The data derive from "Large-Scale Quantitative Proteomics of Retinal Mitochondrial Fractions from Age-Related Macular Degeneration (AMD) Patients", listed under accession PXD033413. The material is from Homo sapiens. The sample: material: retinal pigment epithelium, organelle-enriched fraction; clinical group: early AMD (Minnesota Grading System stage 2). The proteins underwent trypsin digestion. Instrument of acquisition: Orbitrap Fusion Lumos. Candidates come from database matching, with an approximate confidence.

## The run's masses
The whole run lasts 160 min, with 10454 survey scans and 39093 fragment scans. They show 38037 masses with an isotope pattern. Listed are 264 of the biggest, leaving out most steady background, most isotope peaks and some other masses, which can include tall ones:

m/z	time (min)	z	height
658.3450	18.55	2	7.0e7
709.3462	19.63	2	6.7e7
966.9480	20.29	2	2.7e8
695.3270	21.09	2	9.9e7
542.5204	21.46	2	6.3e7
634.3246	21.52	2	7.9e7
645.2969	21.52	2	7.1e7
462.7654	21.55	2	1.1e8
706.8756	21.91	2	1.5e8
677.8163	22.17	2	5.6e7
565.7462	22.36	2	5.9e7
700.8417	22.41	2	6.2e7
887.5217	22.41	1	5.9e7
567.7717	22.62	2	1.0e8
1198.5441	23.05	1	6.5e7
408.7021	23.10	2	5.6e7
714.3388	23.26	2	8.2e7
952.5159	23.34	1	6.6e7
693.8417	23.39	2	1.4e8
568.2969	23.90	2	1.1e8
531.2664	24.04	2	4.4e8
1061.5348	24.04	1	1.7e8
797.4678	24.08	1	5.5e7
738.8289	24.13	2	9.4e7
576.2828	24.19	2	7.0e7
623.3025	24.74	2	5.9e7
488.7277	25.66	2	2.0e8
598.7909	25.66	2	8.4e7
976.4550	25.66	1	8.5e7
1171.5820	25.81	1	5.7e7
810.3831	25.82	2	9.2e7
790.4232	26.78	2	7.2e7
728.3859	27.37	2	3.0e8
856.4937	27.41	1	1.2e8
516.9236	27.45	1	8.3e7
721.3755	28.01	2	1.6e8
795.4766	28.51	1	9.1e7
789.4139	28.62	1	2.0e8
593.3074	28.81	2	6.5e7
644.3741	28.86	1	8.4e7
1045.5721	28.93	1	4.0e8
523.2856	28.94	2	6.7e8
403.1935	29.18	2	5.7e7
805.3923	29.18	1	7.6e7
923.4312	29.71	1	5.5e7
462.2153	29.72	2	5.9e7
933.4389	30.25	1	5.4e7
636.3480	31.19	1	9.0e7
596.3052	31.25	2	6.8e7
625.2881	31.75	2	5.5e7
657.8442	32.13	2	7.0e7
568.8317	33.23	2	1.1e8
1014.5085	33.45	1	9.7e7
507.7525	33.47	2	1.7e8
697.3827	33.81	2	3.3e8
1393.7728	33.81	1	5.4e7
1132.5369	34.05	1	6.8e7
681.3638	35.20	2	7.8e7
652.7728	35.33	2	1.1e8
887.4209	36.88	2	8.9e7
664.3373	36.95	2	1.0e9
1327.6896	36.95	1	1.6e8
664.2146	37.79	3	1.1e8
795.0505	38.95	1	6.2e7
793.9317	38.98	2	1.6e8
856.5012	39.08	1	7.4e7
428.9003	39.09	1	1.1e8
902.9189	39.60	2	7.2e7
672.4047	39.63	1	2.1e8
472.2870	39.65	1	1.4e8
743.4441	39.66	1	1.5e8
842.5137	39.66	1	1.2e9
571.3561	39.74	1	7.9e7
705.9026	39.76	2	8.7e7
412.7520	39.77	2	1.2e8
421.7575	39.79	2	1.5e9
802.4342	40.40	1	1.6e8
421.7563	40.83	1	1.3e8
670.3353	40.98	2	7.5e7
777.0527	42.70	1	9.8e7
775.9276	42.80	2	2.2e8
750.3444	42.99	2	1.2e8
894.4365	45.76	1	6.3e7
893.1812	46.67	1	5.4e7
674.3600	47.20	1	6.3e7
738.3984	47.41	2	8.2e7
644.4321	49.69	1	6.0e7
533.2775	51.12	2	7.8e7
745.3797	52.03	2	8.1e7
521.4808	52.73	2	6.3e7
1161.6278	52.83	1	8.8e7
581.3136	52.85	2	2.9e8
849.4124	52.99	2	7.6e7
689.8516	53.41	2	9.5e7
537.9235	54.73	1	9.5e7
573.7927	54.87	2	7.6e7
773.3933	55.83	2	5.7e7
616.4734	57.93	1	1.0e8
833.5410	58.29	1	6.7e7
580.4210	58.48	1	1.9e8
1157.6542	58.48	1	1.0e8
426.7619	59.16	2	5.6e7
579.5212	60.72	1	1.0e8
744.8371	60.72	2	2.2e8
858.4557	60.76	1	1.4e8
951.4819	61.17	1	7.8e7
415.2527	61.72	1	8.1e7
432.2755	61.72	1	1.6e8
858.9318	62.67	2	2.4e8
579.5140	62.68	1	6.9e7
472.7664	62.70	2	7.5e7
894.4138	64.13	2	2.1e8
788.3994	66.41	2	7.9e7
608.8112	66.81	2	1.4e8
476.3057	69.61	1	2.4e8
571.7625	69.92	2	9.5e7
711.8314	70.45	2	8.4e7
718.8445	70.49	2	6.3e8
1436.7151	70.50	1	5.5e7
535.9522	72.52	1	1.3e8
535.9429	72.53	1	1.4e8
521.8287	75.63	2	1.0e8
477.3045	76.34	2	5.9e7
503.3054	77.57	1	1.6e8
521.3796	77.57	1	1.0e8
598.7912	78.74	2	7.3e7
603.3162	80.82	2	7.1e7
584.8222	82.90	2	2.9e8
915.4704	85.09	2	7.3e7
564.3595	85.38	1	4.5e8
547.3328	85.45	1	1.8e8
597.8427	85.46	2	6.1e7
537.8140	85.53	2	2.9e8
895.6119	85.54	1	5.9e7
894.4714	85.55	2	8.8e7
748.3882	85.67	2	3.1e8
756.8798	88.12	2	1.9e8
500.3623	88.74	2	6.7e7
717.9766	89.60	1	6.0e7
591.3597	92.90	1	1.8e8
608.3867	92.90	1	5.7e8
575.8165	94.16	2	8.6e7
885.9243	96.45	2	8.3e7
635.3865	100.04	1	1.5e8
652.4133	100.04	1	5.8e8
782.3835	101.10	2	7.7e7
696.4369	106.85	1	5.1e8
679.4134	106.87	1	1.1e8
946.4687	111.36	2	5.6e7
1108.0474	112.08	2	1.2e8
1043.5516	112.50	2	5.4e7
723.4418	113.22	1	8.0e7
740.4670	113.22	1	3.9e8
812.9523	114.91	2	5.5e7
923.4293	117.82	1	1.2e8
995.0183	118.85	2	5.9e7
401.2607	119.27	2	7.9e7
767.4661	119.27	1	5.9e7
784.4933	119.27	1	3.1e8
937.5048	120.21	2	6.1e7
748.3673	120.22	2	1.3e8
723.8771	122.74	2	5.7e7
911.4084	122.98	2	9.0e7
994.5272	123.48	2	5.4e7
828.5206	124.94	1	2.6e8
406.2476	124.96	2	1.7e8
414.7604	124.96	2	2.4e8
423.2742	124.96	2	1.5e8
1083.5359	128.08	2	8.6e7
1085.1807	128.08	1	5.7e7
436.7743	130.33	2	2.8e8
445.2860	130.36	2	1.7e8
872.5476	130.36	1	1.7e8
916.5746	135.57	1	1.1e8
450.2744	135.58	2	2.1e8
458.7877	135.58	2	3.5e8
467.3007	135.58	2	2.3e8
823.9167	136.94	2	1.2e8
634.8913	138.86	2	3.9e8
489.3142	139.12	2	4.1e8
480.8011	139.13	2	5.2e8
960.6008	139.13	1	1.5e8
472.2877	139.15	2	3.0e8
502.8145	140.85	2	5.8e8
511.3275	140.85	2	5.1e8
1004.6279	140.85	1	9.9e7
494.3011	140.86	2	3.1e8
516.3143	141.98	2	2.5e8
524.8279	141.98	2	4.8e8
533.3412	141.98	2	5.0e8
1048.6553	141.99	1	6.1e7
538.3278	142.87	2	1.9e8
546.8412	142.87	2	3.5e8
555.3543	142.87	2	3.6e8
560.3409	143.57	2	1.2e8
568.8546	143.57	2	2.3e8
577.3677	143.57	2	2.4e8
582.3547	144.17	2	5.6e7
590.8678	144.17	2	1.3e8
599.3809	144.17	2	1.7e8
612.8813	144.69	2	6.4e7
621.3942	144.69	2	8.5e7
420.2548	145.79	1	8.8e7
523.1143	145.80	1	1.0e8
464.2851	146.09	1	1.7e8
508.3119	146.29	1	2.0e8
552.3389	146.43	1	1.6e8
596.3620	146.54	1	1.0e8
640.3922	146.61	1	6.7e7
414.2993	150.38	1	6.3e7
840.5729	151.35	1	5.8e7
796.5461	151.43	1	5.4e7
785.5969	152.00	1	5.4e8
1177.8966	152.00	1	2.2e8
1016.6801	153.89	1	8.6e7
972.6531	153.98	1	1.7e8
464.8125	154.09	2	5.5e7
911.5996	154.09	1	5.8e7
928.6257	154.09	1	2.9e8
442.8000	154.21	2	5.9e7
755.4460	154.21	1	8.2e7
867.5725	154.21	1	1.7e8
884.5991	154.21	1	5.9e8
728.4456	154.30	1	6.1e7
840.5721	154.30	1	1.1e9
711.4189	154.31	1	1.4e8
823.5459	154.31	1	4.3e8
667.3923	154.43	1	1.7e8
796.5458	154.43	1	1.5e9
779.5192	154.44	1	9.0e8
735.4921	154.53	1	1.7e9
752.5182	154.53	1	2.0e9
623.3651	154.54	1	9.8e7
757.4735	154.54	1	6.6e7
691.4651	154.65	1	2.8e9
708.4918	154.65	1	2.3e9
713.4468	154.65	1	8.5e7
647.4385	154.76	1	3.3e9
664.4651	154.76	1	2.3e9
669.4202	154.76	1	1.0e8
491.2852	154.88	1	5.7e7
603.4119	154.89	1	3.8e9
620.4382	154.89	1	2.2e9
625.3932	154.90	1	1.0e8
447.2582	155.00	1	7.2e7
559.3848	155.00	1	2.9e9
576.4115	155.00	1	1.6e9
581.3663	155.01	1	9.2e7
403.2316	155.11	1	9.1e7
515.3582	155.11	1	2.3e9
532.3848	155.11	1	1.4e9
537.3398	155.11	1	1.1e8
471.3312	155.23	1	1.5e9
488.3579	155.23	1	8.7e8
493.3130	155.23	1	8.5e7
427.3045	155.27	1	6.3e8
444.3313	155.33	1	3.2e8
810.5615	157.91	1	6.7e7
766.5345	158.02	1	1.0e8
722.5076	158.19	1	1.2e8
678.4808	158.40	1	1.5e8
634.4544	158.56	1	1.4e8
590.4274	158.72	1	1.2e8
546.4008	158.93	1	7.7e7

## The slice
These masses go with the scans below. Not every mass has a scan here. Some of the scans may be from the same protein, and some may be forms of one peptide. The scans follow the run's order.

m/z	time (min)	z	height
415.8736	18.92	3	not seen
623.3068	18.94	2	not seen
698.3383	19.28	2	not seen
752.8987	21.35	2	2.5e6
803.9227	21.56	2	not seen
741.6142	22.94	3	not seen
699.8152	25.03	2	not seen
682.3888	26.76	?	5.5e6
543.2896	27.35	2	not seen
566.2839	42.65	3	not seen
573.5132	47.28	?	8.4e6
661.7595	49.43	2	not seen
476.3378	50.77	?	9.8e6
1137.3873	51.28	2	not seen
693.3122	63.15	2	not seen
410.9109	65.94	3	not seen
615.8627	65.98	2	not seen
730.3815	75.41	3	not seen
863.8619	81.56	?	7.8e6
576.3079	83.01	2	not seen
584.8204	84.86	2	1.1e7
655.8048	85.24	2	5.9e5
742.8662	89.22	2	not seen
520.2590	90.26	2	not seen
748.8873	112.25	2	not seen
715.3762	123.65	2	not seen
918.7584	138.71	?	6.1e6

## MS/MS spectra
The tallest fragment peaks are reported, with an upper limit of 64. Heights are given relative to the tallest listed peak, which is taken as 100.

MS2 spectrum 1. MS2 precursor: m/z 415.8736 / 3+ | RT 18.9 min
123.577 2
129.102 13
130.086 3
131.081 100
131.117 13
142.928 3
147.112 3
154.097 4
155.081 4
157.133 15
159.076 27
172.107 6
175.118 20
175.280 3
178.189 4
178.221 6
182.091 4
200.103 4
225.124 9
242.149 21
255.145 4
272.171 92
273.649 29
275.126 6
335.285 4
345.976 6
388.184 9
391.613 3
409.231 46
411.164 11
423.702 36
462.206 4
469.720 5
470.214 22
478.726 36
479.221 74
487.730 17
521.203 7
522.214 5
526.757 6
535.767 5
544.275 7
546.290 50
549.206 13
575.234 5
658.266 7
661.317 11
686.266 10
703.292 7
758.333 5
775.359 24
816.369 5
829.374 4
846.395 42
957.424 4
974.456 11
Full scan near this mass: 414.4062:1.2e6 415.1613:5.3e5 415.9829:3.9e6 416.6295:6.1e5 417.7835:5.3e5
Annotation: y1 +R at 175.118 | y2 +P at 272.171 | y3 +H at 409.231 | y4 +H at 546.290 | y4^2 at 273.649 | y5 +D at 661.317 | y6 +N at 775.359 | y6^2 at 388.184 | y7 +A at 846.395 | y7^2 at 423.702 | y9^2 +IQ at 544.275 | b2 +SA at 159.076 | b9 at 974.456 | b9^2 at 487.730 | y2-17 at 255.145 | y6-17 at 758.333 | y7-17 at 829.374 | y9-17^2 at 535.767 | b9-17 at 957.424 | b9-18^2 at 478.726 | a2 at 131.081 | int(QA-28) at 172.107 | int(QA) at 200.103 | int(IQ) at 242.149 | int(HH) at 275.126
Ranking:
  SAIQANDHHPR - almost certain, 99%
Source protein: Cationic amino acid transporter 2 (SLC7A2, P52569)

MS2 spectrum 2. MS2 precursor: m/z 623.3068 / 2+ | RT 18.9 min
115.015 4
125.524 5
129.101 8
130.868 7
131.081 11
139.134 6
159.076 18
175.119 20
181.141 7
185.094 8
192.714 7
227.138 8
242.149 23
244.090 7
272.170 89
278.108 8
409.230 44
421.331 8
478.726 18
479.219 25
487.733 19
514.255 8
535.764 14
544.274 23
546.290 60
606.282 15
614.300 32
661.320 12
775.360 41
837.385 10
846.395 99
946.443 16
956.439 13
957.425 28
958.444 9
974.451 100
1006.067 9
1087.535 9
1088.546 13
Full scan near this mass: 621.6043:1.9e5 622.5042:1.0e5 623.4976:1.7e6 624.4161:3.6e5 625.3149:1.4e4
Same neutral mass as scan 1, at another charge and at about the same time. Recurring here: that scan's y1, y2, y3, y4, y5, y6, y7 and y9^2.
Annotation: y1 +R at 175.119 | y2 +P at 272.170 | y3 +H at 409.230 | y4 +H at 546.290 | y5 +D at 661.320 | y6 +N at 775.360 | y7 +A at 846.395 | y9 +IQ at 1087.535 | y9^2 at 544.274 | b2 +SA at 159.076 | b8 at 837.385 | b9 +H at 974.451 | y9-17^2 at 535.764 | b9-18 at 956.439 | b9-17 at 957.425 | b9-18^2 at 478.726 | a2 at 131.081 | a9 at 946.443 | parent-18^2 at 614.300 | int(IQ) at 242.149
Ranking:
  SAIQANDHHPR - almost certain, 99%
Source protein: Cationic amino acid transporter 2 (SLC7A2, P52569)

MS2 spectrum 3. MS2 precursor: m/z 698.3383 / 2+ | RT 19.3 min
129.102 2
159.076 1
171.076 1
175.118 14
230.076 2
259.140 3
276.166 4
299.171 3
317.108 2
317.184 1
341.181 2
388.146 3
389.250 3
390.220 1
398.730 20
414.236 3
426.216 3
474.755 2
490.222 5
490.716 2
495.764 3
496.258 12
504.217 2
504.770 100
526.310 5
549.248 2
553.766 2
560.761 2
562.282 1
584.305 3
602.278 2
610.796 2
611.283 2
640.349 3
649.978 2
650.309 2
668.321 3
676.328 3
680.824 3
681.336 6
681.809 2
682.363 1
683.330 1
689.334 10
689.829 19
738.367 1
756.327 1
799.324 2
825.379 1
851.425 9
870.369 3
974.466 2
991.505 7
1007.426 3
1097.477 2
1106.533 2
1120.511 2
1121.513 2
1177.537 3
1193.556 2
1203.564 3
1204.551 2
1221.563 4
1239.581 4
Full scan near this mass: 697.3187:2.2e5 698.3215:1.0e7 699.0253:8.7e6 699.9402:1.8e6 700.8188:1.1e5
Annotation: y1 +R at 175.118 | y2 +T at 276.166 | y3 +L at 389.250 | y4 +H at 526.310 | y5 +N at 640.349 | y6^2 +R at 398.730 | y8^2 +PD at 504.770 | y9^2 +D at 562.282 | b2 +AS at 159.076 | b4 +ND at 388.146 | b7 +PDR at 756.327 | b8 +N at 870.369 | b9 +H at 1007.426 | b9^2 at 504.217 | b10 +L at 1120.511 | b10^2 at 560.761 | b11 +T at 1221.563 | b11^2 at 611.283 | y2-17 at 259.140 | y6-17^2 at 390.220 | y8-17 at 991.505 | y8-18^2 at 495.764 | y8-17^2 at 496.258 | y9-17 at 1106.533 | y9-17^2 at 553.766 | y10-17^2 at 610.796 | b11-18^2 at 602.278 | parent-18^2 at 689.334 | parent-17^2 at 689.829 | int(ND) at 230.076 | int(SND) at 317.108 | b10+i at 1121.513
Ranking:
  ASNDPDRNHLTR - almost certain, 99%
Source protein: Basigin (BSG, P35613)

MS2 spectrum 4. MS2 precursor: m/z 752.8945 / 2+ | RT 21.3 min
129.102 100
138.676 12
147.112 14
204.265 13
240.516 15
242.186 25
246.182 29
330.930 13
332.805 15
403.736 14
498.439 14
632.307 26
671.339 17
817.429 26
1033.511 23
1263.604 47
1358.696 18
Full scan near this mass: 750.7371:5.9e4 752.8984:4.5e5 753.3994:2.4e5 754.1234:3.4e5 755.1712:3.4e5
Annotation: y1 +K at 147.112 | y2 +V at 246.182 | y7 at 817.429 | y9 +TD at 1033.511 | y11 +TE at 1263.604 | y11^2 at 632.307 | b2 +LK at 242.186 | b12 at 1358.696 | y1-18 at 129.102 | y6-18 at 671.339
Ranking:
  LKTETDKENAEVK - highly likely, 90%
Source protein: Kinectin (KTN1, Q86UP2)

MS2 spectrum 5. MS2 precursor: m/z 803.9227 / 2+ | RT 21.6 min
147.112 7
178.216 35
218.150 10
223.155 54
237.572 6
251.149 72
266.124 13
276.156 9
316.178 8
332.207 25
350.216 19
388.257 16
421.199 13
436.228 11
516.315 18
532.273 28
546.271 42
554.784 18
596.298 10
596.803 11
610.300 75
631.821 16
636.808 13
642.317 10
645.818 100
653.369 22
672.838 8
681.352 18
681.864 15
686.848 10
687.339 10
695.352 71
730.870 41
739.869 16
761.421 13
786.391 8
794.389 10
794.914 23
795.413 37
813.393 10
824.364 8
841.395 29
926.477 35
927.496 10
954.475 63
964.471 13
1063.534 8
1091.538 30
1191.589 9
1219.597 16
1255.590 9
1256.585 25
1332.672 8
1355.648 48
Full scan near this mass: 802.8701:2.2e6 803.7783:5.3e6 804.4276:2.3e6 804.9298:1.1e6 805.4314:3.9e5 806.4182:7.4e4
Annotation: y1 +K at 147.112 | y2 +A at 218.150 | y4 +AV at 388.257 | y5 +Q at 516.315 | y6 +H at 653.369 | b8 at 841.395 | b8^2 at 421.199 | b9 +L at 954.475 | b10 +H at 1091.538 | b10^2 at 546.271 | b11 +Q at 1219.597 | b11^2 at 610.300 | b12^2 +A at 645.818 | b13^2 +V at 695.352 | b14^2 +A at 730.870 | b8-17 at 824.364 | b12-18^2 at 636.808 | a8 at 813.393 | a9 at 926.477 | a10 at 1063.534 | parent-18^2 at 794.914 | parent-17^2 at 795.413 | int(HL-28) at 223.155 | int(HL) at 251.149 | int(HQ) at 266.124 | int(HQAV) at 436.228
Ranking:
  RGSNTTSHLHQAVAK - almost certain, 99%
Source protein: Cytochrome b-c1 complex subunit 2, mitochondrial (UQCRC2, P22695)

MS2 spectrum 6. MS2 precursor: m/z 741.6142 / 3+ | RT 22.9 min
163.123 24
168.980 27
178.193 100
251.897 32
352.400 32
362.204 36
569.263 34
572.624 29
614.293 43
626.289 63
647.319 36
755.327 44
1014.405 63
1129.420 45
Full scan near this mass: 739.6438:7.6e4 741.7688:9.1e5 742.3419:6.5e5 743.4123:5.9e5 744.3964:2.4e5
Annotation: y4 at 569.263 | y5 +G at 626.289 | y6 +E at 755.327 | y9 +GSD at 1014.405 | y10 +D at 1129.420
Ranking:
  LC[+57.0215]NGVQDC[+57.0215]M[+15.9949]DGSDEGPHC[+57.0215]R - highly likely, 90%
Source protein: Prolow-density lipoprotein receptor-related protein 1 (LRP1, Q07954)

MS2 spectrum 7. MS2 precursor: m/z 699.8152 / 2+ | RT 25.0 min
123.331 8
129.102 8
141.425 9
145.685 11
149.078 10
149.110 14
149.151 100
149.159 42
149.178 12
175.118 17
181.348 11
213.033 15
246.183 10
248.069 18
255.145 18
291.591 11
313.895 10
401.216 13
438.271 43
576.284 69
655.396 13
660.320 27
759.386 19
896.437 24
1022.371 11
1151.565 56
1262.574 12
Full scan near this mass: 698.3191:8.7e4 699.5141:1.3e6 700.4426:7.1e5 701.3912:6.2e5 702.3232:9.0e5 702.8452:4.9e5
Annotation: y1 +R at 175.118 | y3 +PE at 401.216 | y5 +C[+57.0215]V at 660.320 | y6 +V at 759.386 | y7 +H at 896.437 | y10 +PGT at 1151.565 | y10^2 at 576.284 | b2 +SC[+57.0215] at 248.069
Ranking:
  SC[+57.0215]PGTHVC[+57.0215]VPER - almost certain, 99%
Source protein: Prolow-density lipoprotein receptor-related protein 1 (LRP1, Q07954)

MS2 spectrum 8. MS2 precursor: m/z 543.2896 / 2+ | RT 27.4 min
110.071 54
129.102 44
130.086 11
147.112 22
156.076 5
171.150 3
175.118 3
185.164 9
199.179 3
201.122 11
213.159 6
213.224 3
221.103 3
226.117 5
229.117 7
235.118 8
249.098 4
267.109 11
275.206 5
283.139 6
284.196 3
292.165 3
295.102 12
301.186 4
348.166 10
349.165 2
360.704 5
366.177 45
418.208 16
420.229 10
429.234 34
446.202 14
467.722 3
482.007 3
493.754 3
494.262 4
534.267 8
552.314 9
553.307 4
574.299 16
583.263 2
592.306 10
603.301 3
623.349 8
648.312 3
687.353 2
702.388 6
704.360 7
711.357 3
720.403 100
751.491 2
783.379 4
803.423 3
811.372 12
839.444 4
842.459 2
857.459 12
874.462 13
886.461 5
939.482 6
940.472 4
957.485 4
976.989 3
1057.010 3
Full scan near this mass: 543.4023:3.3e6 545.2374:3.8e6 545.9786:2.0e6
Annotation: y1 +K at 147.112 | y2 +K at 275.206 | y5 +GGY at 552.314 | y6 +A at 623.349 | y7 +P at 720.403 | y7^2 at 360.704 | y8 +H at 857.459 | y8^2 at 429.234 | y9^2 +E at 493.754 | b2 +VE at 229.117 | b3 +H at 366.177 | b5 +PA at 534.267 | b7 +GG at 648.312 | b8 +Y at 811.372 | y1-18 at 129.102 | y1-17 at 130.086 | b3-18 at 348.166 | a2 at 201.122 | a8 at 783.379 | int(PAG) at 226.117 | int(HP) at 235.118 | int(EH-18) at 249.098 | int(EH) at 267.109 | int(PAGG) at 283.139 | int(YK) at 292.165 | int(PAGGY) at 446.202 | int(PAGGYK) at 574.299 | immonium H at 110.071
Ranking:
  VEHPAGGYKK - almost certain, 99%
Source protein: Retinoid isomerohydrolase (RPE65, Q16518)

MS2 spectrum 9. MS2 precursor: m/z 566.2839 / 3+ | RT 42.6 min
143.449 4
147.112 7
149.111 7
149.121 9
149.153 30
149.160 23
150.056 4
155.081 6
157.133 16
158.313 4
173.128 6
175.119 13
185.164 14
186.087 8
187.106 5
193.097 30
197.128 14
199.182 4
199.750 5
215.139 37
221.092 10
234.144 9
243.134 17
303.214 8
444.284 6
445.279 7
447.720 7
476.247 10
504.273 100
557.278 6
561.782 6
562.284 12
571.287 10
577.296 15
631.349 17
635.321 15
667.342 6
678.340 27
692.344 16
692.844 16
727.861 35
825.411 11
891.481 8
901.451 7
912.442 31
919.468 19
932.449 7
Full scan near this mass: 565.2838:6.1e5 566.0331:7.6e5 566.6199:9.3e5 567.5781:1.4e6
Annotation: y1 +R at 175.119 | y10^2 at 504.273 | y11^2 +D at 561.782 | y12^2 +F at 635.321 | y13^2 +N at 692.344 | y14^2 +A at 727.861 | b2 +EL at 243.134 | b5-18 at 557.278 | a2 at 215.139 | y13^2+i at 692.844
Ranking:
  ELANFDPSRPGPPSGR - highly likely, 90%
Source protein: Lipolysis-stimulated lipoprotein receptor (LSR, Q86X29)

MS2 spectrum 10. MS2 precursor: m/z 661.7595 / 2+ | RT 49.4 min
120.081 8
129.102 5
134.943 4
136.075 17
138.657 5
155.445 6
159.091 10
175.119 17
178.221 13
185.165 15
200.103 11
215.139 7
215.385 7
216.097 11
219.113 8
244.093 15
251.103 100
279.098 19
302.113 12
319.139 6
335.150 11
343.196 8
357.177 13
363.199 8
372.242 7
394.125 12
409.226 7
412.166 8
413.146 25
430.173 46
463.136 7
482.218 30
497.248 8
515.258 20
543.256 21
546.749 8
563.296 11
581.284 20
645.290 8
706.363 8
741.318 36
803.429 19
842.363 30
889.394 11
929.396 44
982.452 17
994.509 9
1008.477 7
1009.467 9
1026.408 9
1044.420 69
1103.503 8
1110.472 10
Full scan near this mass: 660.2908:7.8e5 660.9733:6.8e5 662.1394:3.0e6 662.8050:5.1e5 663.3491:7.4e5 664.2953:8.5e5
Annotation: y1 +R at 175.119 | y2 +C[+57.0215] at 335.150 | y3 +F at 482.218 | y4 +V at 581.284 | y5 +C[+57.0215] at 741.318 | y6 +T at 842.363 | y7 +S at 929.396 | y8 +D at 1044.420 | b2 +DY at 279.098 | b3 +D at 394.125 | y8-18 at 1026.408 | a2 at 251.103 | immonium F at 120.081 | immonium Y at 136.075
Ranking:
  DYDSTC[+57.0215]VFC[+57.0215]R - almost certain, 99%
Source protein: Adenosine 5'-monophosphoramidase HINT3 (HINT3, Q9NQE9)

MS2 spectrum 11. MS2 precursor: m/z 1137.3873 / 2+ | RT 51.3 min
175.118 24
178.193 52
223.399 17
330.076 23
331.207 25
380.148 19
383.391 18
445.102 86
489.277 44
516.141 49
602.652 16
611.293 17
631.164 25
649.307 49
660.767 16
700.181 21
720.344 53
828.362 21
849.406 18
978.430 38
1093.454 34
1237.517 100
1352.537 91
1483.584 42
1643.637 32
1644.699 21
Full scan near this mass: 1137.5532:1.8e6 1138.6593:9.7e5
Annotation: y1 +R at 175.118 | y3 +GV at 331.207 | y5 +GT at 489.277 | y6 +C[+57.0215] at 649.307 | y7 +A at 720.344 | y9 +EE at 978.430 | y10 +D at 1093.454 | y12 +GS at 1237.517 | y13 +D at 1352.537 | y14 +M at 1483.584 | b3 +C[+39.9949]DA at 330.076 | b4 +D at 445.102 | b5 +A at 516.141 | b6 +D at 631.164
Ranking:
  C[+39.9949]DADADC[+57.0215]MDGSDEEAC[+57.0215]GTGVR - more likely than not, 70%
Source protein: Prolow-density lipoprotein receptor-related protein 1 (LRP1, Q07954), if the peptide is right

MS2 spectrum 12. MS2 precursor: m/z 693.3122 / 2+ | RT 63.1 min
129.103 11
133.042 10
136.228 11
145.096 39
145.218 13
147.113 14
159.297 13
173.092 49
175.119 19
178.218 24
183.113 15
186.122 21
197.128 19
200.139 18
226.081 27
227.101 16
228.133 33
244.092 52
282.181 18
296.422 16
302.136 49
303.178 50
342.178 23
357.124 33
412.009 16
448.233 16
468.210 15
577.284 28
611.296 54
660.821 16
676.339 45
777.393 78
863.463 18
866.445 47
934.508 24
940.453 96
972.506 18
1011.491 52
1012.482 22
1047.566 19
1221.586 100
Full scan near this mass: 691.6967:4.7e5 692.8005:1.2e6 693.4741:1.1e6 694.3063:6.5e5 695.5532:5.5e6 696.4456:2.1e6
Annotation: y1 +R at 175.119 | y3 +C[+57.0215]L at 448.233 | y5 +VE at 676.339 | y6 +T at 777.393 | y7 +Y at 940.453 | y8 +A at 1011.491 | b2 +EN at 244.092 | b2-18 at 226.081 | b3-18 at 357.124 | immonium C(cam) at 133.042
Ranking:
  ENMAYTVEC[+57.0215]LR - almost certain, 99%
Source protein: Cytochrome b-c1 complex subunit 2, mitochondrial (UQCRC2, P22695)

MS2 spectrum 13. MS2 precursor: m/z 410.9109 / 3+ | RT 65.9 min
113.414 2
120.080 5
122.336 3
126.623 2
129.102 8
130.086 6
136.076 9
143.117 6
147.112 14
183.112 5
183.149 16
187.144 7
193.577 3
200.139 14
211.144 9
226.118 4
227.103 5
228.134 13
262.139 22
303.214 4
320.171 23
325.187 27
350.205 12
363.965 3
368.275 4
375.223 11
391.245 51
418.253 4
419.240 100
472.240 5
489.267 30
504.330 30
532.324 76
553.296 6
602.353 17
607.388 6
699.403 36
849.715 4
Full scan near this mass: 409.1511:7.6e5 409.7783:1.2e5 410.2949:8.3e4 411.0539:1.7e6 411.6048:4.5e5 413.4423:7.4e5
Annotation: y1 +K at 147.112 | y2 +D at 262.139 | y3 +I at 375.223 | y4 +N at 489.267 | y5 +L at 602.353 | y6 +P at 699.403 | y6^2 at 350.205 | b2 +RY at 320.171 | b3 +V at 419.240 | b4 +L at 532.324 | y1-18 at 129.102 | y1-17 at 130.086 | y4-17 at 472.240 | a3 at 391.245 | a4 at 504.330 | int(LP-28) at 183.149 | int(LN-28) at 200.139 | int(LP) at 211.144 | int(LN) at 228.134 | int(PLN) at 325.187 | int(PLNID) at 553.296 | immonium Y at 136.076
Ranking:
  RYVLPLNIDK - almost certain, 99%
Source protein: Retinoid isomerohydrolase (RPE65, Q16518)

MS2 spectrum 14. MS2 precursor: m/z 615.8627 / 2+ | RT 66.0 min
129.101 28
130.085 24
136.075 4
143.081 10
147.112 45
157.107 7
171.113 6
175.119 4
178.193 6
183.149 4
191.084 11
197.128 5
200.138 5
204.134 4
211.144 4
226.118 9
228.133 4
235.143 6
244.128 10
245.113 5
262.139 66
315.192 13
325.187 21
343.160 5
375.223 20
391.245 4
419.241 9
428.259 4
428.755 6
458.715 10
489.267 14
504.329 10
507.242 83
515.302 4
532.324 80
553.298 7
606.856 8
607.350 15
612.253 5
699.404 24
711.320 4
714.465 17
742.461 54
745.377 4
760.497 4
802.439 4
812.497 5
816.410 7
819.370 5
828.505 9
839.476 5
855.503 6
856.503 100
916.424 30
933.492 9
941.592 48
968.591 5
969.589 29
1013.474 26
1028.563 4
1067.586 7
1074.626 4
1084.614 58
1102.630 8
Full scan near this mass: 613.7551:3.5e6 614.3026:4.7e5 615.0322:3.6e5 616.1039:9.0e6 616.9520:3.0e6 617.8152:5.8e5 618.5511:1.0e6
The same neutral mass as scan 13, at another charge and at about the same time. The peaks in common include scan 13's b3, b4, y1, y2, y3, y4 and y6.
Annotation: y1 +K at 147.112 | y2 +D at 262.139 | y3 +I at 375.223 | y4 +N at 489.267 | y6 +PL at 699.404 | y9 +YVL at 1074.626 | b3 +RYV at 419.241 | b4 +L at 532.324 | b5^2 +P at 315.192 | b6 +L at 742.461 | b7 +N at 856.503 | b7^2 at 428.755 | b8 +I at 969.589 | b9 +D at 1084.614 | y1-18 at 129.101 | y1-17 at 130.085 | y2-18 at 244.128 | y2-17 at 245.113 | b4-17 at 515.302 | b7-17 at 839.476 | b9-17 at 1067.586 | a3 at 391.245 | a4 at 504.329 | a6 at 714.465 | a7 at 828.505 | a8 at 941.592 | parent-18^2 at 606.856 | parent-17^2 at 607.350 | int(LP-28) at 183.149 | int(LN-28) at 200.138 | int(LP) at 211.144 | int(LN) at 228.133 | int(PLN) at 325.187 | int(NID) at 343.160 | int(PLNID) at 553.298 | immonium Y at 136.075
Ranking:
  RYVLPLNIDK - almost certain, 99%
Source protein: Retinoid isomerohydrolase (RPE65, Q16518)

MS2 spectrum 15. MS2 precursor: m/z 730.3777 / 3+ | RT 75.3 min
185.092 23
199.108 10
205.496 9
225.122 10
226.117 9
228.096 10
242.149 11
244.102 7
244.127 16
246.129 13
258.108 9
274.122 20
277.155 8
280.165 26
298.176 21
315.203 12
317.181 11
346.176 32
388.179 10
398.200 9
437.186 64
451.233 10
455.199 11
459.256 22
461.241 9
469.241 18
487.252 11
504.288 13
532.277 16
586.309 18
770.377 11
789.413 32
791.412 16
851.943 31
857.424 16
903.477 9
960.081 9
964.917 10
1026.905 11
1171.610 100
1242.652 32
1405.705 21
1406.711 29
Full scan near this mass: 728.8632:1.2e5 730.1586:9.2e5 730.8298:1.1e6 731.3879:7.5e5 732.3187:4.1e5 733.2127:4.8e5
Annotation: y3 +PAK at 315.203 | y11 at 1171.610 | y11^2 at 586.309 | y12 +A at 1242.652 | y13 +Y at 1405.705 | y16^2 +PSI at 851.943 | b3 +AAT at 244.127 | b5 +SG at 388.179 | b6 +V at 487.252 | y3-17 at 298.176 | b3-18 at 226.117 | b6-18 at 469.241 | a6 at 459.256 | int(PSIY) at 461.241 | int(PSIYA) at 532.277 | y13+i at 1406.711
Ranking:
  AATSGVPSIYAPSTYAHLSPAK - highly likely, 90%
Source protein: Lipolysis-stimulated lipoprotein receptor (LSR, Q86X29)

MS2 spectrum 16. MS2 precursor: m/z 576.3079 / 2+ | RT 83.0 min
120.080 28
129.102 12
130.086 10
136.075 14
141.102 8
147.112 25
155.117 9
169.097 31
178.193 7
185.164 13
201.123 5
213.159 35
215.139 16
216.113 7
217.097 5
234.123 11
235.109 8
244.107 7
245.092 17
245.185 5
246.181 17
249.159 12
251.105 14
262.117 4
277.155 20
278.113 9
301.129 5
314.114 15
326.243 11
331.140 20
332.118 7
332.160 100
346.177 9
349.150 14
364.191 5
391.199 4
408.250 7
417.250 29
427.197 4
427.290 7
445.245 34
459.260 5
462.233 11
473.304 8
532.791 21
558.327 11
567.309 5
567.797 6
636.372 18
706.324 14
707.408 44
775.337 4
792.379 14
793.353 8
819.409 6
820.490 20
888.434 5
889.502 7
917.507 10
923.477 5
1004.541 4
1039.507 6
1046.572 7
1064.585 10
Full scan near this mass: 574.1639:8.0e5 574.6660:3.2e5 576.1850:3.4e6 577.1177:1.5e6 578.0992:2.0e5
Annotation: y1 +K at 147.112 | y2 +V at 246.181 | y4 +NI at 473.304 | y5 +Y at 636.372 | y6 +A at 707.408 | y7 +I at 820.490 | b2 +N[-17.0265]F at 245.092 | b7 at 793.353 | y1-18 at 129.102 | y1-17 at 130.086 | b3-18 at 314.114 | b4-18 at 427.197 | b7-18 at 775.337 | a2 at 217.097 | parent-17^2 at 567.797 | int(AYN) at 349.150 | int(YNI) at 391.199 | int(IAYN) at 462.233 | immonium F at 120.080 | immonium Y at 136.075
Ranking:
  N[-17.0265]FSIAYNIVK - more likely than not, 65%
Source protein: Retinoid isomerohydrolase (RPE65, Q16518), if the peptide is right

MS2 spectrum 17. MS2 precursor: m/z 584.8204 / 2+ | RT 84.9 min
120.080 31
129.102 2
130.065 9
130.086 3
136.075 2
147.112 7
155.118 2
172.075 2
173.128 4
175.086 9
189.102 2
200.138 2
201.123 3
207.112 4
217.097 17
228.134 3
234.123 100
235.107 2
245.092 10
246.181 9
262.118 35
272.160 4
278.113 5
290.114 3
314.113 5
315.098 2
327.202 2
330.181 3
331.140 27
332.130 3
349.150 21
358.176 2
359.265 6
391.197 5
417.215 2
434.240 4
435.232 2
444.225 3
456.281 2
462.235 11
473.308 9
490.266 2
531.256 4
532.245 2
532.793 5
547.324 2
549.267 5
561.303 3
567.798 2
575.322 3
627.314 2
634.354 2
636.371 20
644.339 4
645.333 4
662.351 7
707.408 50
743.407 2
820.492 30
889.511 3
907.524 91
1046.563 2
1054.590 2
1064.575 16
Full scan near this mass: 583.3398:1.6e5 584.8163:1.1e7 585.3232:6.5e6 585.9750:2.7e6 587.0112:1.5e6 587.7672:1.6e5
Annotation: y1 +K at 147.112 | y2 +V at 246.181 | y3 +I at 359.265 | y4 +N at 473.308 | y5 +Y at 636.371 | y6 +A at 707.408 | y7 +I at 820.492 | y8 +S at 907.524 | y9 +F at 1054.590 | b2 +NF at 262.118 | b3 +S at 349.150 | b4 +I at 462.235 | y1-18 at 129.102 | y1-17 at 130.086 | y4-17 at 456.281 | y8-18 at 889.511 | b2-17 at 245.092 | b3-18 at 331.140 | b4-18 at 444.225 | a2 at 234.123 | a4 at 434.240 | int(SI-28) at 173.128 | int(NI-28) at 200.138 | int(SI) at 201.123 | int(FS-28) at 207.112 | int(FS-18) at 217.097 | int(NI) at 228.134 | int(FS) at 235.107 | int(SIA) at 272.160 | int(YN) at 278.113 | int(NIV) at 327.202 | int(YNI) at 391.197 | int(YNIV) at 490.266 | immonium F at 120.080 | immonium Y at 136.075
Ranking:
  NFSIAYNIVK - almost certain, 99%
Source protein: Retinoid isomerohydrolase (RPE65, Q16518)

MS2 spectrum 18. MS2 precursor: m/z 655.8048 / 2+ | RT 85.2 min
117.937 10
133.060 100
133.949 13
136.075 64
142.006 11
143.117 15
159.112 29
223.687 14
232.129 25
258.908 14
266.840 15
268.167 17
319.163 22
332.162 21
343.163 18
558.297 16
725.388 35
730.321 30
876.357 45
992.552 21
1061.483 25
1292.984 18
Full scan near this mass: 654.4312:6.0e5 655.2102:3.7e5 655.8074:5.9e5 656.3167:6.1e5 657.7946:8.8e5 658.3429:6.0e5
Annotation: y1 +N at 133.060 | y2 +V at 232.129 | y3 +S at 319.163 | b3 +QVD at 343.163 | b6 +LC[+57.0215]N at 730.321 | b7-17 at 876.357 | b9-18 at 1061.483 | immonium Y at 136.075
Ranking:
  QVDLC[+57.0215]NYVSVN - almost certain, 99%
Source protein: Retinoid isomerohydrolase (RPE65, Q16518)

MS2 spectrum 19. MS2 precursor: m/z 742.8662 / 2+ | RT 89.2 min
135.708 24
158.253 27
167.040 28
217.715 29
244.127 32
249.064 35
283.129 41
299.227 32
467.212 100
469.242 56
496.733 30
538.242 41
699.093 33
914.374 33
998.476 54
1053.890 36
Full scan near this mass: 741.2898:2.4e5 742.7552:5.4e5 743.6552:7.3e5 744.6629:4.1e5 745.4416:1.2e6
Annotation: y2 +TY at 283.129 | y4 +PS at 467.212 | y5 +A at 538.242 | y9 at 998.476 | b3 +AAT at 244.127 | b6-18 at 469.242
Ranking:
  AATSGVPSIYAPSTY - highly likely, 90%
Source protein: Lipolysis-stimulated lipoprotein receptor (LSR, Q86X29)

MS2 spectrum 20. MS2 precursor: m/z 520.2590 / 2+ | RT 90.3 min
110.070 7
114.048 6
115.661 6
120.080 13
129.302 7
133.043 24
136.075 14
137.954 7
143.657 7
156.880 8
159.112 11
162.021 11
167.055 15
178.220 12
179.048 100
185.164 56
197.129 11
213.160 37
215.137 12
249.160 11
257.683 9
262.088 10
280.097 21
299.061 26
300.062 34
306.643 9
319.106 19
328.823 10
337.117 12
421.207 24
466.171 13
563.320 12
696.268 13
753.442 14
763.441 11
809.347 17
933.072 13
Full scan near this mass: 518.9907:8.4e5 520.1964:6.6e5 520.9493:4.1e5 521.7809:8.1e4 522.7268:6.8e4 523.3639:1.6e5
Annotation: y1 +C[+57.0215] at 179.048 | y2 +T at 280.097 | y3 +G at 337.117 | b2 +IV at 213.160 | y2-18 at 262.088 | y3-18 at 319.106 | y4-18 at 466.171 | y6-18 at 696.268 | y7-18 at 809.347 | a2 at 185.164 | immonium F at 120.080 | immonium C(cam) at 133.043
Ranking:
  IVITEFGTC[+57.0215] - almost certain, 98%
Source protein: Retinoid isomerohydrolase (RPE65, Q16518)

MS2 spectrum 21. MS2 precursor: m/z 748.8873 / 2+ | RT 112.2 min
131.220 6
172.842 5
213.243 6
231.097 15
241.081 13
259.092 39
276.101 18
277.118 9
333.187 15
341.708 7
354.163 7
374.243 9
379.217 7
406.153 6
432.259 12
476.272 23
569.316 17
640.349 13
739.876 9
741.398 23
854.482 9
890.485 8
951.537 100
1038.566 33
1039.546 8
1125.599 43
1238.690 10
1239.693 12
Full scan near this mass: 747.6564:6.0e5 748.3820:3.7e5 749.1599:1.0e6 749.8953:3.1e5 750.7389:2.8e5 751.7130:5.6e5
Annotation: y3 +TGR at 333.187 | y4 +V at 432.259 | y5 +H at 569.316 | y6 +A at 640.349 | y7 +T at 741.398 | y8 +L at 854.482 | y9 +P at 951.537 | y9^2 at 476.272 | y10 +S at 1038.566 | y11 +S at 1125.599 | y12 +L at 1238.690 | b2 +EE at 259.092 | b2-18 at 241.081 | b3-18 at 354.163 | a2 at 231.097 | parent-18^2 at 739.876 | y12+i at 1239.693
Ranking:
  EELSSPLTAHVTGR - almost certain, 99%
Source protein: Retinoid isomerohydrolase (RPE65, Q16518)

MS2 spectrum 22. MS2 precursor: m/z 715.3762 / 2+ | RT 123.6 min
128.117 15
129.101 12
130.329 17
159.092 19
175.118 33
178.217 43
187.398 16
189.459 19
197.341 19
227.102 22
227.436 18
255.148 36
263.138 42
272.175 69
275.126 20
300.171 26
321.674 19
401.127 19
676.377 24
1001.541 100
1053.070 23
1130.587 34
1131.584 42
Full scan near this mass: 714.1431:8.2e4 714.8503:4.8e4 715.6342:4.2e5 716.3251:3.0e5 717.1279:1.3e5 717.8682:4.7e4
Annotation: y1 +R at 175.118 | y2 +P at 272.175 | y6 at 676.377 | y9 +PEV at 1001.541 | y10 +E at 1130.587 | b2 +WL at 300.171 | y2-17 at 255.148 | int(EP) at 227.102 | immonium W at 159.092 | y10+i at 1131.584
Ranking:
  WLEPEVLFSGPR - highly likely, 85%
Source protein: Retinoid isomerohydrolase (RPE65, Q16518)

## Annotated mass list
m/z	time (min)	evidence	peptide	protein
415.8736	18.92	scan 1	SAIQANDHHPR	SLC7A2
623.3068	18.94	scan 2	SAIQANDHHPR	SLC7A2
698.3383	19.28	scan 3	ASNDPDRNHLTR	BSG
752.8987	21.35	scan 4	LKTETDKENAEVK	KTN1
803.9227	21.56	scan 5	RGSNTTSHLHQAVAK	UQCRC2
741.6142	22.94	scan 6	LC[+57.0215]NGVQDC[+57.0215]M[+15.9949]DGSDEGPHC[+57.0215]R	LRP1
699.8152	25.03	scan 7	SC[+57.0215]PGTHVC[+57.0215]VPER	LRP1
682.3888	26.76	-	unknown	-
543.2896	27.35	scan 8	VEHPAGGYKK	RPE65
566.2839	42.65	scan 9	ELANFDPSRPGPPSGR	LSR
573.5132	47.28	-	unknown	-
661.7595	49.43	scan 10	DYDSTC[+57.0215]VFC[+57.0215]R	HINT3
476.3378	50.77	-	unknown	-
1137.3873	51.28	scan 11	C[+39.9949]DADADC[+57.0215]MDGSDEEAC[+57.0215]GTGVR (uncertain)	LRP1, if the peptide is right
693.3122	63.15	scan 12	ENMAYTVEC[+57.0215]LR	UQCRC2
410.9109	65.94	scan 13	RYVLPLNIDK	RPE65
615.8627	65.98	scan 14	RYVLPLNIDK	RPE65
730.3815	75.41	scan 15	AATSGVPSIYAPSTYAHLSPAK	LSR
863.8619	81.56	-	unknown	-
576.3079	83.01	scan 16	N[-17.0265]FSIAYNIVK (uncertain)	RPE65, if the peptide is right
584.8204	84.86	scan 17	NFSIAYNIVK	RPE65
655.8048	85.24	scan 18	QVDLC[+57.0215]NYVSVN	RPE65
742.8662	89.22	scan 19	AATSGVPSIYAPSTY	LSR
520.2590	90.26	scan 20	IVITEFGTC[+57.0215]	RPE65
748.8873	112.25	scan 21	EELSSPLTAHVTGR	RPE65
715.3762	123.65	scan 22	WLEPEVLFSGPR	RPE65
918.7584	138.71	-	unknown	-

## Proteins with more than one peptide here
- Scans 5 and 12: 2 peptides of Cytochrome b-c1 complex subunit 2, mitochondrial (UQCRC2, P22695). These scans cover residues 117-127 and 301-315 of its 453 residues.
- Scans 6 and 7: 2 peptides of Prolow-density lipoprotein receptor-related protein 1 (LRP1, Q07954). These scans cover residues 91-109 and 2780-2791 of its 4544 residues. Scan 11 may belong here too.
- Scans 8, 13, 14, 17, 18, 20, 21 and 22: 7 peptides of Retinoid isomerohydrolase (RPE65, Q16518). These scans cover residues 5-14, 20-33, 98-106, 165-175, 199-208, 367-376 and 402-413 of its 533 residues. Scan 16 may belong here too.
- Scans 9, 15 and 19: 3 peptides of Lipolysis-stimulated lipoprotein receptor (LSR, Q86X29). These scans cover residues 314-335 and 411-426 of its 649 residues.